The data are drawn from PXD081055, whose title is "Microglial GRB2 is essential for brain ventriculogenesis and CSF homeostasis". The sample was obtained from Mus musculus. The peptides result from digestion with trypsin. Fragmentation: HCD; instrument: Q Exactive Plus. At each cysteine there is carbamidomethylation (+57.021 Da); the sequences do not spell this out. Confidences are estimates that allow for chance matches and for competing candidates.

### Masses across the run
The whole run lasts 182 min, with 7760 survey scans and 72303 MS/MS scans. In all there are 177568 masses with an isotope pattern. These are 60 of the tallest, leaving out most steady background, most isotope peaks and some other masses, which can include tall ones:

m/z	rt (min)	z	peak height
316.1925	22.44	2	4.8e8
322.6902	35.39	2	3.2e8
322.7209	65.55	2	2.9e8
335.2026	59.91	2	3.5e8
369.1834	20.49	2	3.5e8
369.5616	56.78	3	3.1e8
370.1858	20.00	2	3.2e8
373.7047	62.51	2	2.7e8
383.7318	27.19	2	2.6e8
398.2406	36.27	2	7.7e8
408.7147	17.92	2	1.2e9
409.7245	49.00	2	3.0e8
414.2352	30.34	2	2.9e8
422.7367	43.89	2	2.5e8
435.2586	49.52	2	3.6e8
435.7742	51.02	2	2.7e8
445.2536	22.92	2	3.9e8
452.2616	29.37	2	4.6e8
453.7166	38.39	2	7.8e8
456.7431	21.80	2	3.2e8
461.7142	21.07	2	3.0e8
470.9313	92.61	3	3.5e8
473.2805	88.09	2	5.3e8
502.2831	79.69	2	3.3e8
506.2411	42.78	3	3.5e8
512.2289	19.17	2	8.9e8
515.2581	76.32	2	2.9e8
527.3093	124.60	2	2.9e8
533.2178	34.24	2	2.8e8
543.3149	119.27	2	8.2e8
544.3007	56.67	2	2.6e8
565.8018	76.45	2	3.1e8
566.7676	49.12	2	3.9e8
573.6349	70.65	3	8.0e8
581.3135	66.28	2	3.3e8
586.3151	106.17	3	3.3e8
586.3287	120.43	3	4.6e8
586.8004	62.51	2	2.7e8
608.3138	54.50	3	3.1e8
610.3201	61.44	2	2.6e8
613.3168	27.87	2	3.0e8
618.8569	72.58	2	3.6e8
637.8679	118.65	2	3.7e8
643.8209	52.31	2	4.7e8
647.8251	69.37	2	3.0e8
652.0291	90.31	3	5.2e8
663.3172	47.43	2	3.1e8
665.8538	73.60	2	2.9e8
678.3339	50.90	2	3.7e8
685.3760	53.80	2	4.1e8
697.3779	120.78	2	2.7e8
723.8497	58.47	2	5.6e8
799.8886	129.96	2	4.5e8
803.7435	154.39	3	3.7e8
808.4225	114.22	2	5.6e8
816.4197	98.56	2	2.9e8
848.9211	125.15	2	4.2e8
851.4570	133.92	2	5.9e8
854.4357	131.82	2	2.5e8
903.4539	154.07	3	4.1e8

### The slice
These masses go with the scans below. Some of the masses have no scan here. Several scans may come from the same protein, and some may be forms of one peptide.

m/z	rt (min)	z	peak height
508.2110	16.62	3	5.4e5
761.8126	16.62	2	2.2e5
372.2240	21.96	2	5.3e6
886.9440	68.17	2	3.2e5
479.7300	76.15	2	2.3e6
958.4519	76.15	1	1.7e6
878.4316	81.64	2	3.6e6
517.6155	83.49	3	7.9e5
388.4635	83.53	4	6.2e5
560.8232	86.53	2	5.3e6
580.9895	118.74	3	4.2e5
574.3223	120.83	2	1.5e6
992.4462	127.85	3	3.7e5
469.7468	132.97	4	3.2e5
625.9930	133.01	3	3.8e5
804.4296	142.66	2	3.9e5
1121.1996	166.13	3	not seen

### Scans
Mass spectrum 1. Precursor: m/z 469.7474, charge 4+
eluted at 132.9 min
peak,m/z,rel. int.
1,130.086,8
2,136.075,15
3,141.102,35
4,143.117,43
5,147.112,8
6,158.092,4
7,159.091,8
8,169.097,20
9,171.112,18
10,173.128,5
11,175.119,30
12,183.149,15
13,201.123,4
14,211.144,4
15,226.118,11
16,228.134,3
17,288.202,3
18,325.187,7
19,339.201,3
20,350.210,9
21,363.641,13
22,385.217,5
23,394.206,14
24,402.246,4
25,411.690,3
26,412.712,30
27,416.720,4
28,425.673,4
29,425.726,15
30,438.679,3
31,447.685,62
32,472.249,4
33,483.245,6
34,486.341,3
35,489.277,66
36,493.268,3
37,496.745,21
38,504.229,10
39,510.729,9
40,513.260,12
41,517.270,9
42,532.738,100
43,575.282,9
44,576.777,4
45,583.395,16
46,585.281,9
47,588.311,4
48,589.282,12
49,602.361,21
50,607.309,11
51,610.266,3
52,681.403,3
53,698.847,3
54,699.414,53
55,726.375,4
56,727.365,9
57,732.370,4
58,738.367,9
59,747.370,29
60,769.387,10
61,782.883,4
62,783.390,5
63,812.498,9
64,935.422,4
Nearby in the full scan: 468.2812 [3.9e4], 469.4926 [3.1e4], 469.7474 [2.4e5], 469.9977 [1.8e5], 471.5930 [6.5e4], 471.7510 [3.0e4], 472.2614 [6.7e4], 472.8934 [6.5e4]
Hits:
1) VAPAPAGVFTDIPISNIR and a calcium ion in place of two protons (+37.947 Da), position not fixed by the fragments [90%]
Source protein: Dihydrolipoyllysine-residue acetyltransferase component of pyruvate dehydrogenase complex, mitochondrial (Dlat, Q8BMF4)
Annotated peaks: {"a2": 143.12, "y1-NH3": 158.09, "b2": 171.11, "y1": 175.12, "int(PAG)": 226.12, "int(AGV)": 228.13, "y2": 288.20, "int(PAGV)": 325.19, "b4": 339.20, "y6++": 350.21, "y3-NH3": 385.22, "int(PAPAG)": 394.21, "y3": 402.25, "y4-NH3": 472.25, "y4": 489.28, "y5": 602.36, "y6-H2O": 681.40, "y6": 699.41, "y14++": 769.39, "y7": 812.50}

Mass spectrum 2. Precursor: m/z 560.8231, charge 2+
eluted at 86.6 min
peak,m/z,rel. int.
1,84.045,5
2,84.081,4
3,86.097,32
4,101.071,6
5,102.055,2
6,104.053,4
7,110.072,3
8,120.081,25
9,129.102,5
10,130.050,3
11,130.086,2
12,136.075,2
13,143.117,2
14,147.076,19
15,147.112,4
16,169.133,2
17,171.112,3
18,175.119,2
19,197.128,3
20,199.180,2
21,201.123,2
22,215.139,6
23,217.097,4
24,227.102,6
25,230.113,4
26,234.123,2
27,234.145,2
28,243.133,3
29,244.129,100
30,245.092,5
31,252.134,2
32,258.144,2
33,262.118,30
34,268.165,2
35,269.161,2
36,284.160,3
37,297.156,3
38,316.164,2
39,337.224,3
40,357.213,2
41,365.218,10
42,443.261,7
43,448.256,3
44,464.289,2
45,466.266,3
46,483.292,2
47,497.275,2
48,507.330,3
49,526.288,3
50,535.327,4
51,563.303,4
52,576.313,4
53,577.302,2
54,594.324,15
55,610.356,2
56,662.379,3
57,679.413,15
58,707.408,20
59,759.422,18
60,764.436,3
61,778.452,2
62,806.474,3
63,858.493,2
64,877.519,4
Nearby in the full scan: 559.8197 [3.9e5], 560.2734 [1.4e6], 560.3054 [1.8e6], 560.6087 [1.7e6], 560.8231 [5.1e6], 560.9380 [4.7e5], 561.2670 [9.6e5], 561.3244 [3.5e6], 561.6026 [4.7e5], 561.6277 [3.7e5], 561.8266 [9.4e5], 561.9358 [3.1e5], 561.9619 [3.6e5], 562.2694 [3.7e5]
Hits:
1) VAPPGLTQIPQ [99%]
Source protein: Sodium/potassium-transporting ATPase subunit beta-1 (Atp1b1, P14094)
Annotated peaks: {"Imm-Q-NH3": 84.05, "Imm-L/I": 86.10, "Imm-Q": 101.07, "y1-NH3": 130.05, "a2": 143.12, "y1": 147.08, "b2": 171.11, "int(LT-H2O)": 197.13, "int(LT)": 215.14, "y2-NH3": 227.10, "int(TQ)": 230.11, "y2": 244.13, "int(PPG)": 252.13, "b3": 268.17, "a4": 337.22, "y3": 357.21, "b4": 365.22, "int(PPGLT)": 466.27, "int(PGLTQ)": 497.28, "a6": 507.33, "b6": 535.33, "int(PPGLTQ)": 594.32, "int(PGLTQI)": 610.36, "b8": 764.44, "b9": 877.52}

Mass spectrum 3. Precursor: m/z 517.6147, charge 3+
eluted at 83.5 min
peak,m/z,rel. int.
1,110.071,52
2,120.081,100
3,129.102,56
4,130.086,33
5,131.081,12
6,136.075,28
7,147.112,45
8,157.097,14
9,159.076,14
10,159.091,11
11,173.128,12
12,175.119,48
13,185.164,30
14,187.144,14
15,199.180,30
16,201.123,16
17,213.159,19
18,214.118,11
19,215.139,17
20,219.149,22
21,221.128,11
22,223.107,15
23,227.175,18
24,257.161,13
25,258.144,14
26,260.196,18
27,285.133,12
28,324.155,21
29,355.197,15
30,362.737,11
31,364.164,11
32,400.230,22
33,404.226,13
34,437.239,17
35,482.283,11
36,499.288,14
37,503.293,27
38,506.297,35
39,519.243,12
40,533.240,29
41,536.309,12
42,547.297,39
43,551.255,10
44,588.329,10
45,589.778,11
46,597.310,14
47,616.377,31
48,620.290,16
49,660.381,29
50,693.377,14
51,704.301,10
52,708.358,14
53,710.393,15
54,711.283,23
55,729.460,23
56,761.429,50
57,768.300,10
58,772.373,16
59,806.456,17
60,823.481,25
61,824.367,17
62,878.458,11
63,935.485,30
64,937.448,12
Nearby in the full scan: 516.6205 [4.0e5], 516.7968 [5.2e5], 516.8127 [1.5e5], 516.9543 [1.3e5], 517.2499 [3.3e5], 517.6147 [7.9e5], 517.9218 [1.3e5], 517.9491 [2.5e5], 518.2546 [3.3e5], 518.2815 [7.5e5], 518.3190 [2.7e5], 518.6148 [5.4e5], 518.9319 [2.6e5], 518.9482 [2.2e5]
Hits:
1) LDFHAQDTHLILK [99%]
Source protein: Centrosomal protein of 170 kDa protein B (Cep170b, Q80U49)
Annotated peaks: {"Imm-H": 110.07, "Imm-F": 120.08, "y1-H2O": 129.10, "y1-NH3": 130.09, "y1": 147.11, "y3++": 187.14, "a2": 201.12, "y2": 260.20, "y6++": 362.74, "b9++": 533.24, "y10++": 588.33, "b10++": 589.78}

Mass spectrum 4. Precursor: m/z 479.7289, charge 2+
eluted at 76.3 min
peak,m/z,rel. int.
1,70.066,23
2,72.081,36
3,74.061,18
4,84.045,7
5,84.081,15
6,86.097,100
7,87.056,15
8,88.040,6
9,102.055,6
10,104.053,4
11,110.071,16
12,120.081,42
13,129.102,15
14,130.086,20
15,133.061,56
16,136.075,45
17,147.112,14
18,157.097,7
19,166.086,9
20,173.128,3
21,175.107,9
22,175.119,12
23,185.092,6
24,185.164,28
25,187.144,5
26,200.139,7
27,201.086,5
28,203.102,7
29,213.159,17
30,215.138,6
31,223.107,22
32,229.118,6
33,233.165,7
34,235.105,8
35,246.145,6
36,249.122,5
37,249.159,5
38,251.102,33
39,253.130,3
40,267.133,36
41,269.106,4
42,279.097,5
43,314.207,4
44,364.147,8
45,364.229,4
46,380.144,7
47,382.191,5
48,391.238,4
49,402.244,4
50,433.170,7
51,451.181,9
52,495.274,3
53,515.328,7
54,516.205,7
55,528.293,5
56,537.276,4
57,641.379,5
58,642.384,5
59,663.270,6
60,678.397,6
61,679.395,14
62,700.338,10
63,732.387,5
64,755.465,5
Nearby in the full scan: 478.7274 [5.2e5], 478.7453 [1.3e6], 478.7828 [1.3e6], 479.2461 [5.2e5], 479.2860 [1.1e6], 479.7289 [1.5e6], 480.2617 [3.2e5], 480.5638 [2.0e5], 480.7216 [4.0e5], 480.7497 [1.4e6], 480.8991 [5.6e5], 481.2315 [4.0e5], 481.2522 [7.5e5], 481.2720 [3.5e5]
Hits:
1) SYEAYVLN [95%]
Source protein: Sodium/potassium-transporting ATPase subunit beta-1 (Atp1b1, P14094)
Annotated peaks: {"Imm-V": 72.08, "Imm-E-H2O": 84.05, "Imm-L/I": 86.10, "Imm-N": 87.06, "Imm-E": 102.06, "y1": 133.06, "Imm-Y": 136.08, "a2": 223.11, "y2-NH3": 229.12, "y2": 246.15, "b2": 251.10, "int(YEA)": 364.15, "b3": 380.14, "b4-H2O": 433.17, "b4": 451.18}

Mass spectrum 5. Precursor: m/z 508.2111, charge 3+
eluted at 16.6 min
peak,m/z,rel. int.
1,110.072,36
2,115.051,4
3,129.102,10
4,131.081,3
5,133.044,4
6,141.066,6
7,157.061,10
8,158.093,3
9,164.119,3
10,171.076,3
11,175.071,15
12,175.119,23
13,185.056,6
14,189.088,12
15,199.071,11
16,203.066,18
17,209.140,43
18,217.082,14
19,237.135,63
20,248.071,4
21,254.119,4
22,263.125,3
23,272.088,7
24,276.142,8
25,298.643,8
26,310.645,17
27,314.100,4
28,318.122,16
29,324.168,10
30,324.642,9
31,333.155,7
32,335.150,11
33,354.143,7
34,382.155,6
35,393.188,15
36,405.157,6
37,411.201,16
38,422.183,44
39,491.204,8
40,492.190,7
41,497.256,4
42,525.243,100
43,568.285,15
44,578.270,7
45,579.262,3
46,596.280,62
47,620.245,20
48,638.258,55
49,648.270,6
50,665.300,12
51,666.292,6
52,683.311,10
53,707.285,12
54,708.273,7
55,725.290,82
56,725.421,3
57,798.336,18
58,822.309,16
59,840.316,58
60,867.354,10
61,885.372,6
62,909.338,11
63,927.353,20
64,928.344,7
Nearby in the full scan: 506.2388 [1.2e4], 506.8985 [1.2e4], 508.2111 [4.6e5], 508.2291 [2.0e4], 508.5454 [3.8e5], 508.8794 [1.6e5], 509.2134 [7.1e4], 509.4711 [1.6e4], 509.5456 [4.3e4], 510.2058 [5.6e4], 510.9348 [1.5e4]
Hits:
1) HVSSNASDSESSCR [99%]
Source protein: Discs large MAGUK scaffold protein 2 (Dlg2, A0A571BEK3)
Annotated peaks: {"Imm-H": 110.07, "Imm-C(cam)": 133.04, "int(SS-H2O)": 157.06, "y1-NH3": 158.09, "int(SS)": 175.07, "y1": 175.12, "int(SD-H2O)": 185.06, "int(SE-CO)": 189.09, "int(SE-H2O)": 199.07, "int(SD)": 203.07, "a2": 209.14, "int(SE)": 217.08, "b2": 237.14, "int(SC)": 248.07, "b5-H2O++": 254.12, "b5++": 263.13, "b6++": 298.64, "y2-NH3": 318.12, "b3": 324.17, "b7-H2O++": 333.16, "y2": 335.15, "y6-H2O++": 354.14, "b4-H2O": 393.19, "y3-NH3": 405.16, "b4": 411.20, "y3": 422.18, "y4-H2O": 491.20, "y4-NH3": 492.19, "b5": 525.24, "a6": 568.29, "b6-H2O": 578.27, "b6": 596.28, "y5-H2O": 620.25, "y5": 638.26, "b7-H2O": 665.30, "b7-NH3": 666.29, "b7": 683.31, "y6-H2O": 707.29, "y6": 725.29, "b8": 798.34, "y7-H2O": 822.31, "y7": 840.32, "b9-H2O": 867.35, "b9": 885.37, "y8-H2O": 909.34, "y8": 927.35}

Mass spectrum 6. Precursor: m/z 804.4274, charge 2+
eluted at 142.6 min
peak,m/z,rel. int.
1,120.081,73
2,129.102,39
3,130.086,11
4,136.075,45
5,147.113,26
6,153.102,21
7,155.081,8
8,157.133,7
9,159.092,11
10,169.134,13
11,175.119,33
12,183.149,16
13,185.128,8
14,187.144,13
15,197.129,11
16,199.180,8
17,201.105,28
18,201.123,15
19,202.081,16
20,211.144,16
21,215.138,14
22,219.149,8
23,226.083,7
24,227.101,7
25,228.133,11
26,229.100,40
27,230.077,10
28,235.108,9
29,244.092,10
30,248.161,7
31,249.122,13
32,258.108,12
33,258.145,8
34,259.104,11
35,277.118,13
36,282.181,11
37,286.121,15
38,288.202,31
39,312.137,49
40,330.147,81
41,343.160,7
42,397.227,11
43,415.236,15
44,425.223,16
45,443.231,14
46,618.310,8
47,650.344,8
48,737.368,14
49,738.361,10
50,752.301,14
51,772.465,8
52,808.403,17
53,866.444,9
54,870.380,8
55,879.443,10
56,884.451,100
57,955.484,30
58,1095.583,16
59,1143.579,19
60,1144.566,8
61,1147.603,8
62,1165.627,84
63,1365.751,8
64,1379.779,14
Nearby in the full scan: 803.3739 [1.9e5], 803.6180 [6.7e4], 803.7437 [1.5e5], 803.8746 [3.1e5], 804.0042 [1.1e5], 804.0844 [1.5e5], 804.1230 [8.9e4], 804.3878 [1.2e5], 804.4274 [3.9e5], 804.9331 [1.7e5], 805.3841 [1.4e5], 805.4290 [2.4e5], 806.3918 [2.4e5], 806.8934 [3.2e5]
Hits:
1) PMTLPLAPGTSFFTK [99%]
Source protein: SH2B adapter protein 1 (Sh2b1, Q91ZM2)
Annotated peaks: {"Imm-F": 120.08, "y1-H2O": 129.10, "y1-NH3": 130.09, "y1": 147.11, "int(PG)": 155.08, "int(LA-CO)": 157.13, "int(LP-CO)": 183.15, "int(LA)": 185.13, "int(TL-CO)": 187.14, "int(TL-H2O)": 197.13, "a2": 201.11, "int(LP)": 211.14, "int(TL)": 215.14, "b2": 229.10, "int(SF)": 235.11, "y2": 248.16, "int(FT)": 249.12, "int(PLA)": 282.18, "b3-H2O": 312.14, "b3": 330.15, "int(PGTS)": 343.16, "a4": 415.24, "b4-H2O": 425.22, "b4": 443.23, "y8-H2O": 866.44, "y8": 884.45, "y9": 955.48, "y11-H2O": 1147.60, "y11": 1165.63}

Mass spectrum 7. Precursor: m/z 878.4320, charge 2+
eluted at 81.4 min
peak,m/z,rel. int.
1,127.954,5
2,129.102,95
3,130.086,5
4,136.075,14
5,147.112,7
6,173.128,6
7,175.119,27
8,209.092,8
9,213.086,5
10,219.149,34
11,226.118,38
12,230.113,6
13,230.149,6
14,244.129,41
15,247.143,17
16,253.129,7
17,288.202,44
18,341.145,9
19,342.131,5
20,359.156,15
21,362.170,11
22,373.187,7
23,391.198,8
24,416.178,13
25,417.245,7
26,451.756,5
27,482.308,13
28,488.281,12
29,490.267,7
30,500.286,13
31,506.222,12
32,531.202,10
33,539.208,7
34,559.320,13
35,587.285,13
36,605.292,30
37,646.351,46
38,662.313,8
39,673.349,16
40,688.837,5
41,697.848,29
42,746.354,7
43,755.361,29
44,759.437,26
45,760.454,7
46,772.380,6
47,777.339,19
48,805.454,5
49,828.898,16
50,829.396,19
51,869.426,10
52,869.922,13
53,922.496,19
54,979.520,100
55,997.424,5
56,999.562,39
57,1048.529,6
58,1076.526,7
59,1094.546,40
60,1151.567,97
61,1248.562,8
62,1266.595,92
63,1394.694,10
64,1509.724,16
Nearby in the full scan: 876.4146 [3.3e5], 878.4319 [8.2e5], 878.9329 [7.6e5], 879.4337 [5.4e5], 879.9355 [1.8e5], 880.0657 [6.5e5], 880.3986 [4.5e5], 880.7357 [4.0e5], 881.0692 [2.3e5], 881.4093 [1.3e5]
Hits:
1) [-17.0265]-QETQSAEPPPPEPPRI [90%]
Source protein: CD99 antigen-like protein 2 (Cd99l2, Q8BIF0)
Annotated peaks: {"a2": 213.09, "y2": 288.20, "b3": 342.13, "y8++": 451.76, "y4": 482.31, "y9++": 500.29, "b5-H2O": 539.21, "y7": 805.45, "parent-H2O++": 869.43, "parent-NH3++": 869.92, "y9": 999.56}

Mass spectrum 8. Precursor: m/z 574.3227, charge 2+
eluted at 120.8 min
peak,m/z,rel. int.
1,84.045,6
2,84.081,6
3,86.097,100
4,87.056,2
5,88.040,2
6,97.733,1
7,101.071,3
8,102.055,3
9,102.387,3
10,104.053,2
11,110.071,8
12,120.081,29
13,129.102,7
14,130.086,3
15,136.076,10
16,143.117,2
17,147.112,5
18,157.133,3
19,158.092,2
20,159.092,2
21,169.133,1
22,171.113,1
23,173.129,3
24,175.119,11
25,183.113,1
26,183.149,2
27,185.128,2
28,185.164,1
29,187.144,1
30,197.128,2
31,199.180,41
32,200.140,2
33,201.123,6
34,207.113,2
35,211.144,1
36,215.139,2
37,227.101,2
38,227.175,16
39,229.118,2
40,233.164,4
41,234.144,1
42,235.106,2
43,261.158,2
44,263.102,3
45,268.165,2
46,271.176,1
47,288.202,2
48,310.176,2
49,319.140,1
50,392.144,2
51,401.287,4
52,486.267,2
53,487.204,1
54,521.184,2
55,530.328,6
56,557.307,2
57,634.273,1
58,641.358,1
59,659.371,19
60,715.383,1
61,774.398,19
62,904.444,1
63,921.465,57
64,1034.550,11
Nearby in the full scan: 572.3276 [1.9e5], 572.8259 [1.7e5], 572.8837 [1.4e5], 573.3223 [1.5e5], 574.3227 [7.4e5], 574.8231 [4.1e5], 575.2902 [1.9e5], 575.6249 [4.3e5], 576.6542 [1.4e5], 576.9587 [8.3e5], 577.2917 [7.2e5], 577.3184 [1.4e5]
Hits:
1) ILFDEELLR [99%]
Source protein: Gasdermin-E (Gsdme, Q9Z2D3)
Annotated peaks: {"Imm-E-H2O": 84.05, "Imm-L/I": 86.10, "Imm-D": 88.04, "Imm-E": 102.06, "Imm-F": 120.08, "y1-NH3": 158.09, "y1": 175.12, "a2": 199.18, "b2": 227.18, "int(LF-CO)": 233.16, "int(FD-CO)": 235.11, "int(LF)": 261.16, "int(FD)": 263.10, "y2-NH3": 271.18, "y2": 288.20, "int(FDE)": 392.14, "y3": 401.29, "int(DEEL)": 487.20, "int(FDEE)": 521.18, "y4": 530.33, "y5-H2O": 641.36, "y5": 659.37, "y6": 774.40, "y7-NH3": 904.44, "y7": 921.47, "y8": 1034.55}

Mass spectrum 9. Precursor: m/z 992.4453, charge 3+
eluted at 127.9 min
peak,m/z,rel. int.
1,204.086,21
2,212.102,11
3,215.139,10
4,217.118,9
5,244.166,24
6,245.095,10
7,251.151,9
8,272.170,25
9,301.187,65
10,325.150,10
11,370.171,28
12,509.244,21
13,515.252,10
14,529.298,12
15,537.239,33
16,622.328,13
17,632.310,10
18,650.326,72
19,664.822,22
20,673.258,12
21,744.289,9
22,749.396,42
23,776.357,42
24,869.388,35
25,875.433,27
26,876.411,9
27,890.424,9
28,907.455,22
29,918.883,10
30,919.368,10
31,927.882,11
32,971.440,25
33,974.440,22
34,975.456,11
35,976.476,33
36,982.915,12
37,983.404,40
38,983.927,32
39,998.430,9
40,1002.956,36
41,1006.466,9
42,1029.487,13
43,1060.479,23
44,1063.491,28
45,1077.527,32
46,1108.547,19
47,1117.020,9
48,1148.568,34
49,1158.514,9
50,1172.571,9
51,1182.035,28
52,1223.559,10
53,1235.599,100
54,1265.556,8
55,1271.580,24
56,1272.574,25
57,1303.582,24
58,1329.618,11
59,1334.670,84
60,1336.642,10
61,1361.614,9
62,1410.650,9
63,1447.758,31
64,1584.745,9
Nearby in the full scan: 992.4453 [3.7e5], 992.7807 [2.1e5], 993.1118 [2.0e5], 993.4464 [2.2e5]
Hits:
1) APSNPM[+15.9949]ELDGFDLEDALDDRNDLDGPK [90%]
Source protein: CD99 antigen-like protein 2 (Cd99l2, Q8BIF0)
Annotated peaks: {"y2": 244.17, "y3": 301.19, "b4": 370.17, "y9++": 515.25, "y5": 529.30, "y12++": 664.82, "y17++": 974.44, "y18++": 1002.96, "y9": 1029.49, "y19++": 1060.48, "y20++": 1117.02, "y23-CH4SO++": 1271.58, "y23++": 1303.58}

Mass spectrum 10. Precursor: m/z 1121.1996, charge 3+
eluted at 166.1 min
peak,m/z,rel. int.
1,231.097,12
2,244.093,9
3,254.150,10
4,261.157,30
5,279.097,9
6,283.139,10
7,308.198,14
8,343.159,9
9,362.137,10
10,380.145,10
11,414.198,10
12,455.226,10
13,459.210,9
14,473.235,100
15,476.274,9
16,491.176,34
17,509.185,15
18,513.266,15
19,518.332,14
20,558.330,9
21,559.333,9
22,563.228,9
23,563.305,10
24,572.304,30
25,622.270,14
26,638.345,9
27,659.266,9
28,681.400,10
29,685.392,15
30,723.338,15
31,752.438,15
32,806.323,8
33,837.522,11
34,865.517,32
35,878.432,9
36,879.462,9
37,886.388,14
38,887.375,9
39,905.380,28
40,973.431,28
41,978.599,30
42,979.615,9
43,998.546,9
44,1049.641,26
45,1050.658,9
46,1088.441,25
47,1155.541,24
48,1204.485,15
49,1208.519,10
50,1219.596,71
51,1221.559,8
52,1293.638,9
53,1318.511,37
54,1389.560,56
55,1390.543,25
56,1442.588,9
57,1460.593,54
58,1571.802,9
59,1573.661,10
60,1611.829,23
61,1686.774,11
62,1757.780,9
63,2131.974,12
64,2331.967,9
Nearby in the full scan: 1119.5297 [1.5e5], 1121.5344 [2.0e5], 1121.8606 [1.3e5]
Hits:
1) DYTEIDSVPPLPLYALLAADDDSYCSSLEK with an M+1 precursor [99%]
Source protein: DmX-like protein 1 (Dmxl1, Q6PNC0)
Annotated peaks: {"int(TE)": 231.10, "b2": 279.10, "int(PPL)": 308.20, "b3-H2O": 362.14, "b3": 380.15, "int(TEID)": 459.21, "y4": 476.27, "b4-H2O": 491.18, "b4": 509.19, "int(PPLPL)": 518.33, "int(PLYAL)": 558.33, "int(PLYAL) iso1": 559.33, "y5": 563.31, "b5": 622.27, "int(PPLPLY)": 681.40, "y6": 723.34, "b7-H2O": 806.32, "y7": 886.39, "b8-H2O": 905.38, "y8": 973.43, "y9": 1088.44, "y22++": 1219.60, "y11": 1318.51, "y12": 1389.56, "y13-H2O": 1442.59, "y13": 1460.59, "y14": 1573.66, "y15": 1686.77, "y16": 1757.78}

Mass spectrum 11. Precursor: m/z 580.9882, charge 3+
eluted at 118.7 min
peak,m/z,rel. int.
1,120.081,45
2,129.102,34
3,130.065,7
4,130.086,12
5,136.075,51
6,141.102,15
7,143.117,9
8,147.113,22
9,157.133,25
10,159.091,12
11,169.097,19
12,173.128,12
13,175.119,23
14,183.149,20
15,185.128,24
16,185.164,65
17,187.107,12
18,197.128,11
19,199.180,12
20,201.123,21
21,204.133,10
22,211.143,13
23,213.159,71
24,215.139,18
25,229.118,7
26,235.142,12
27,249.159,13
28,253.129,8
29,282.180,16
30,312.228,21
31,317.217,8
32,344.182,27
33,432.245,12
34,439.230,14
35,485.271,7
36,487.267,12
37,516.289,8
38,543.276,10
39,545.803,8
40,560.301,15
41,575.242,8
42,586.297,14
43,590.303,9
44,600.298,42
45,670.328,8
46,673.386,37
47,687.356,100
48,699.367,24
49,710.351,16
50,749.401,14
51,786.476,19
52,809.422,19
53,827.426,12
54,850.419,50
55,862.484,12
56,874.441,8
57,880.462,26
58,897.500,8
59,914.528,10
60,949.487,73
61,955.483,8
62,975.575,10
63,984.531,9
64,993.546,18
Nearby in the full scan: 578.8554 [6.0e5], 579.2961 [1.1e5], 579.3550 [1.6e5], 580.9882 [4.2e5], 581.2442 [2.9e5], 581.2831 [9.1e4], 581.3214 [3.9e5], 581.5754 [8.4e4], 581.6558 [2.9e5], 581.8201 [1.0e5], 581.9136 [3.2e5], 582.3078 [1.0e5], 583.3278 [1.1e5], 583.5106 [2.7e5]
Hits:
1) KQEVDVQQLIQDAVK [99%]
Source protein: Gasdermin-E (Gsdme, Q9Z2D3)
Annotated peaks: {"b2-H2O++": 120.08, "y1-H2O": 129.10, "y1-NH3": 130.09, "y1": 147.11, "y3": 317.22, "y4": 432.25, "b4": 485.27, "y5-NH3": 543.28, "y5": 560.30, "b5": 600.30, "y6": 673.39, "b6": 699.37, "y7": 786.48, "b7": 827.43, "y8-NH3": 897.50, "y8": 914.53, "b8": 955.48}

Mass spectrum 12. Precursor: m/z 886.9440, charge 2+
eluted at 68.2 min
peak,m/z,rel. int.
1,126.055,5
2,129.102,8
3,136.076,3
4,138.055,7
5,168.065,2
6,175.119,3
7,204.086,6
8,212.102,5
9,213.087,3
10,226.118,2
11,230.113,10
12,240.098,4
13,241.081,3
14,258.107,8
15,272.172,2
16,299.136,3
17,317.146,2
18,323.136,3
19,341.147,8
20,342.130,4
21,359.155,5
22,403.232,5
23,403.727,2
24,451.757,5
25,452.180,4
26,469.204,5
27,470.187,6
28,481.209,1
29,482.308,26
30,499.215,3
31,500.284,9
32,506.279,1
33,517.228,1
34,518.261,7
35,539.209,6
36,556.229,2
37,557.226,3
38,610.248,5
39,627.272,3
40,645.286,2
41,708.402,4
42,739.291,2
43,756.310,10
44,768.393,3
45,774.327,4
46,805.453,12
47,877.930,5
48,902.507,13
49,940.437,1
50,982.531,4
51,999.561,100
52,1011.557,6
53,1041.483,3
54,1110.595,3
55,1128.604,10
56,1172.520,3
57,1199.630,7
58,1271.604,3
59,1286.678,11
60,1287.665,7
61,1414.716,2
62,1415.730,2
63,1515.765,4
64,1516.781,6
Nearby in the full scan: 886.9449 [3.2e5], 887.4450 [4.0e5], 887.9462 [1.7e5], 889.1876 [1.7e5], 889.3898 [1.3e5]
Compared with scan 7, this peptide measures about 17.02 Da heavier. Shared peaks include scan 7's y4, y7, y8++, y9 and y9++. Shifted by that mass: that scan's b3 to 359.16.
Hits:
1) QETQSAEPPPPEPPRI [99%]
Source protein: CD99 antigen-like protein 2 (Cd99l2, Q8BIF0)
Annotated peaks: {"a2": 230.11, "b2-H2O": 240.10, "b2-NH3": 241.08, "b2": 258.11, "int(TQS-H2O)": 299.14, "int(TQS)": 317.15, "b3-H2O": 341.15, "b3-NH3": 342.13, "b3": 359.16, "y8++": 451.76, "b4-H2O": 469.20, "b4-NH3": 470.19, "y4": 482.31, "y9++": 500.28, "int(PPPPE)": 518.26, "b5-H2O": 556.23, "b6-H2O": 627.27, "b6": 645.29, "y6": 708.40, "b7-H2O": 756.31, "b7": 774.33, "y7": 805.45, "parent-H2O++": 877.93, "y8": 902.51, "y9-NH3": 982.53, "y9": 999.56, "y10-H2O": 1110.60, "y10": 1128.60, "y11": 1199.63, "y12": 1286.68, "y13": 1414.72, "y13 iso1": 1415.73, "y14": 1515.77, "y14 iso1": 1516.78}

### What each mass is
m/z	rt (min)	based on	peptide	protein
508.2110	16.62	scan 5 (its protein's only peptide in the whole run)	HVSSNASDSESSCR	Dlg2 (rests on one peptide)
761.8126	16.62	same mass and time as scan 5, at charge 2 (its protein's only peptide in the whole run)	HVSSNASDSESSCR	Dlg2 (rests on one peptide)
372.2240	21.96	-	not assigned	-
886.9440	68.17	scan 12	QETQSAEPPPPEPPRI	Cd99l2
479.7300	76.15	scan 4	SYEAYVLN	Atp1b1
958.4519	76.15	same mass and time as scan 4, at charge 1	SYEAYVLN	Atp1b1
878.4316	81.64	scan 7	[-17.0265]-QETQSAEPPPPEPPRI	Cd99l2
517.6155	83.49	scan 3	LDFHAQDTHLILK	Cep170b
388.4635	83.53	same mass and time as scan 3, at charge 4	LDFHAQDTHLILK	Cep170b
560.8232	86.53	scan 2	VAPPGLTQIPQ	Atp1b1
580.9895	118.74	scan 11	KQEVDVQQLIQDAVK	Gsdme
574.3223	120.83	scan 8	ILFDEELLR	Gsdme
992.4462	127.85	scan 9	APSNPM[+15.9949]ELDGFDLEDALDDRNDLDGPK	Cd99l2
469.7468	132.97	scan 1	VAPAPAGVFTDIPISNIR plus a calcium ion in place of two protons (+37.947 Da), site not determined	Dlat
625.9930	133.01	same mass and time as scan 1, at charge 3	VAPAPAGVFTDIPISNIR, carrying a calcium ion in place of two protons (+37.947 Da) at an undetermined site	Dlat
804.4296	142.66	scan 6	PMTLPLAPGTSFFTK	Sh2b1
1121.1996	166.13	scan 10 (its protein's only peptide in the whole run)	DYTEIDSVPPLPLYALLAADDDSYCSSLEK with an M+1 precursor	Dmxl1 (rests on one peptide)

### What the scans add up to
- Scans 2 and 4: 2 peptides of Sodium/potassium-transporting ATPase subunit beta-1 (Atp1b1, P14094). These scans cover residues 72-82 and 97-104 of its 304 residues.
- Scans 7, 9 and 12: 2 peptides of CD99 antigen-like protein 2 (Cd99l2, Q8BIF0). These scans cover residues 85-111 and 222-237 of its 237 residues.
- Scans 8 and 11: 2 peptides of Gasdermin-E (Gsdme, Q9Z2D3). These scans cover residues 120-134 and 317-325 of its 512 residues.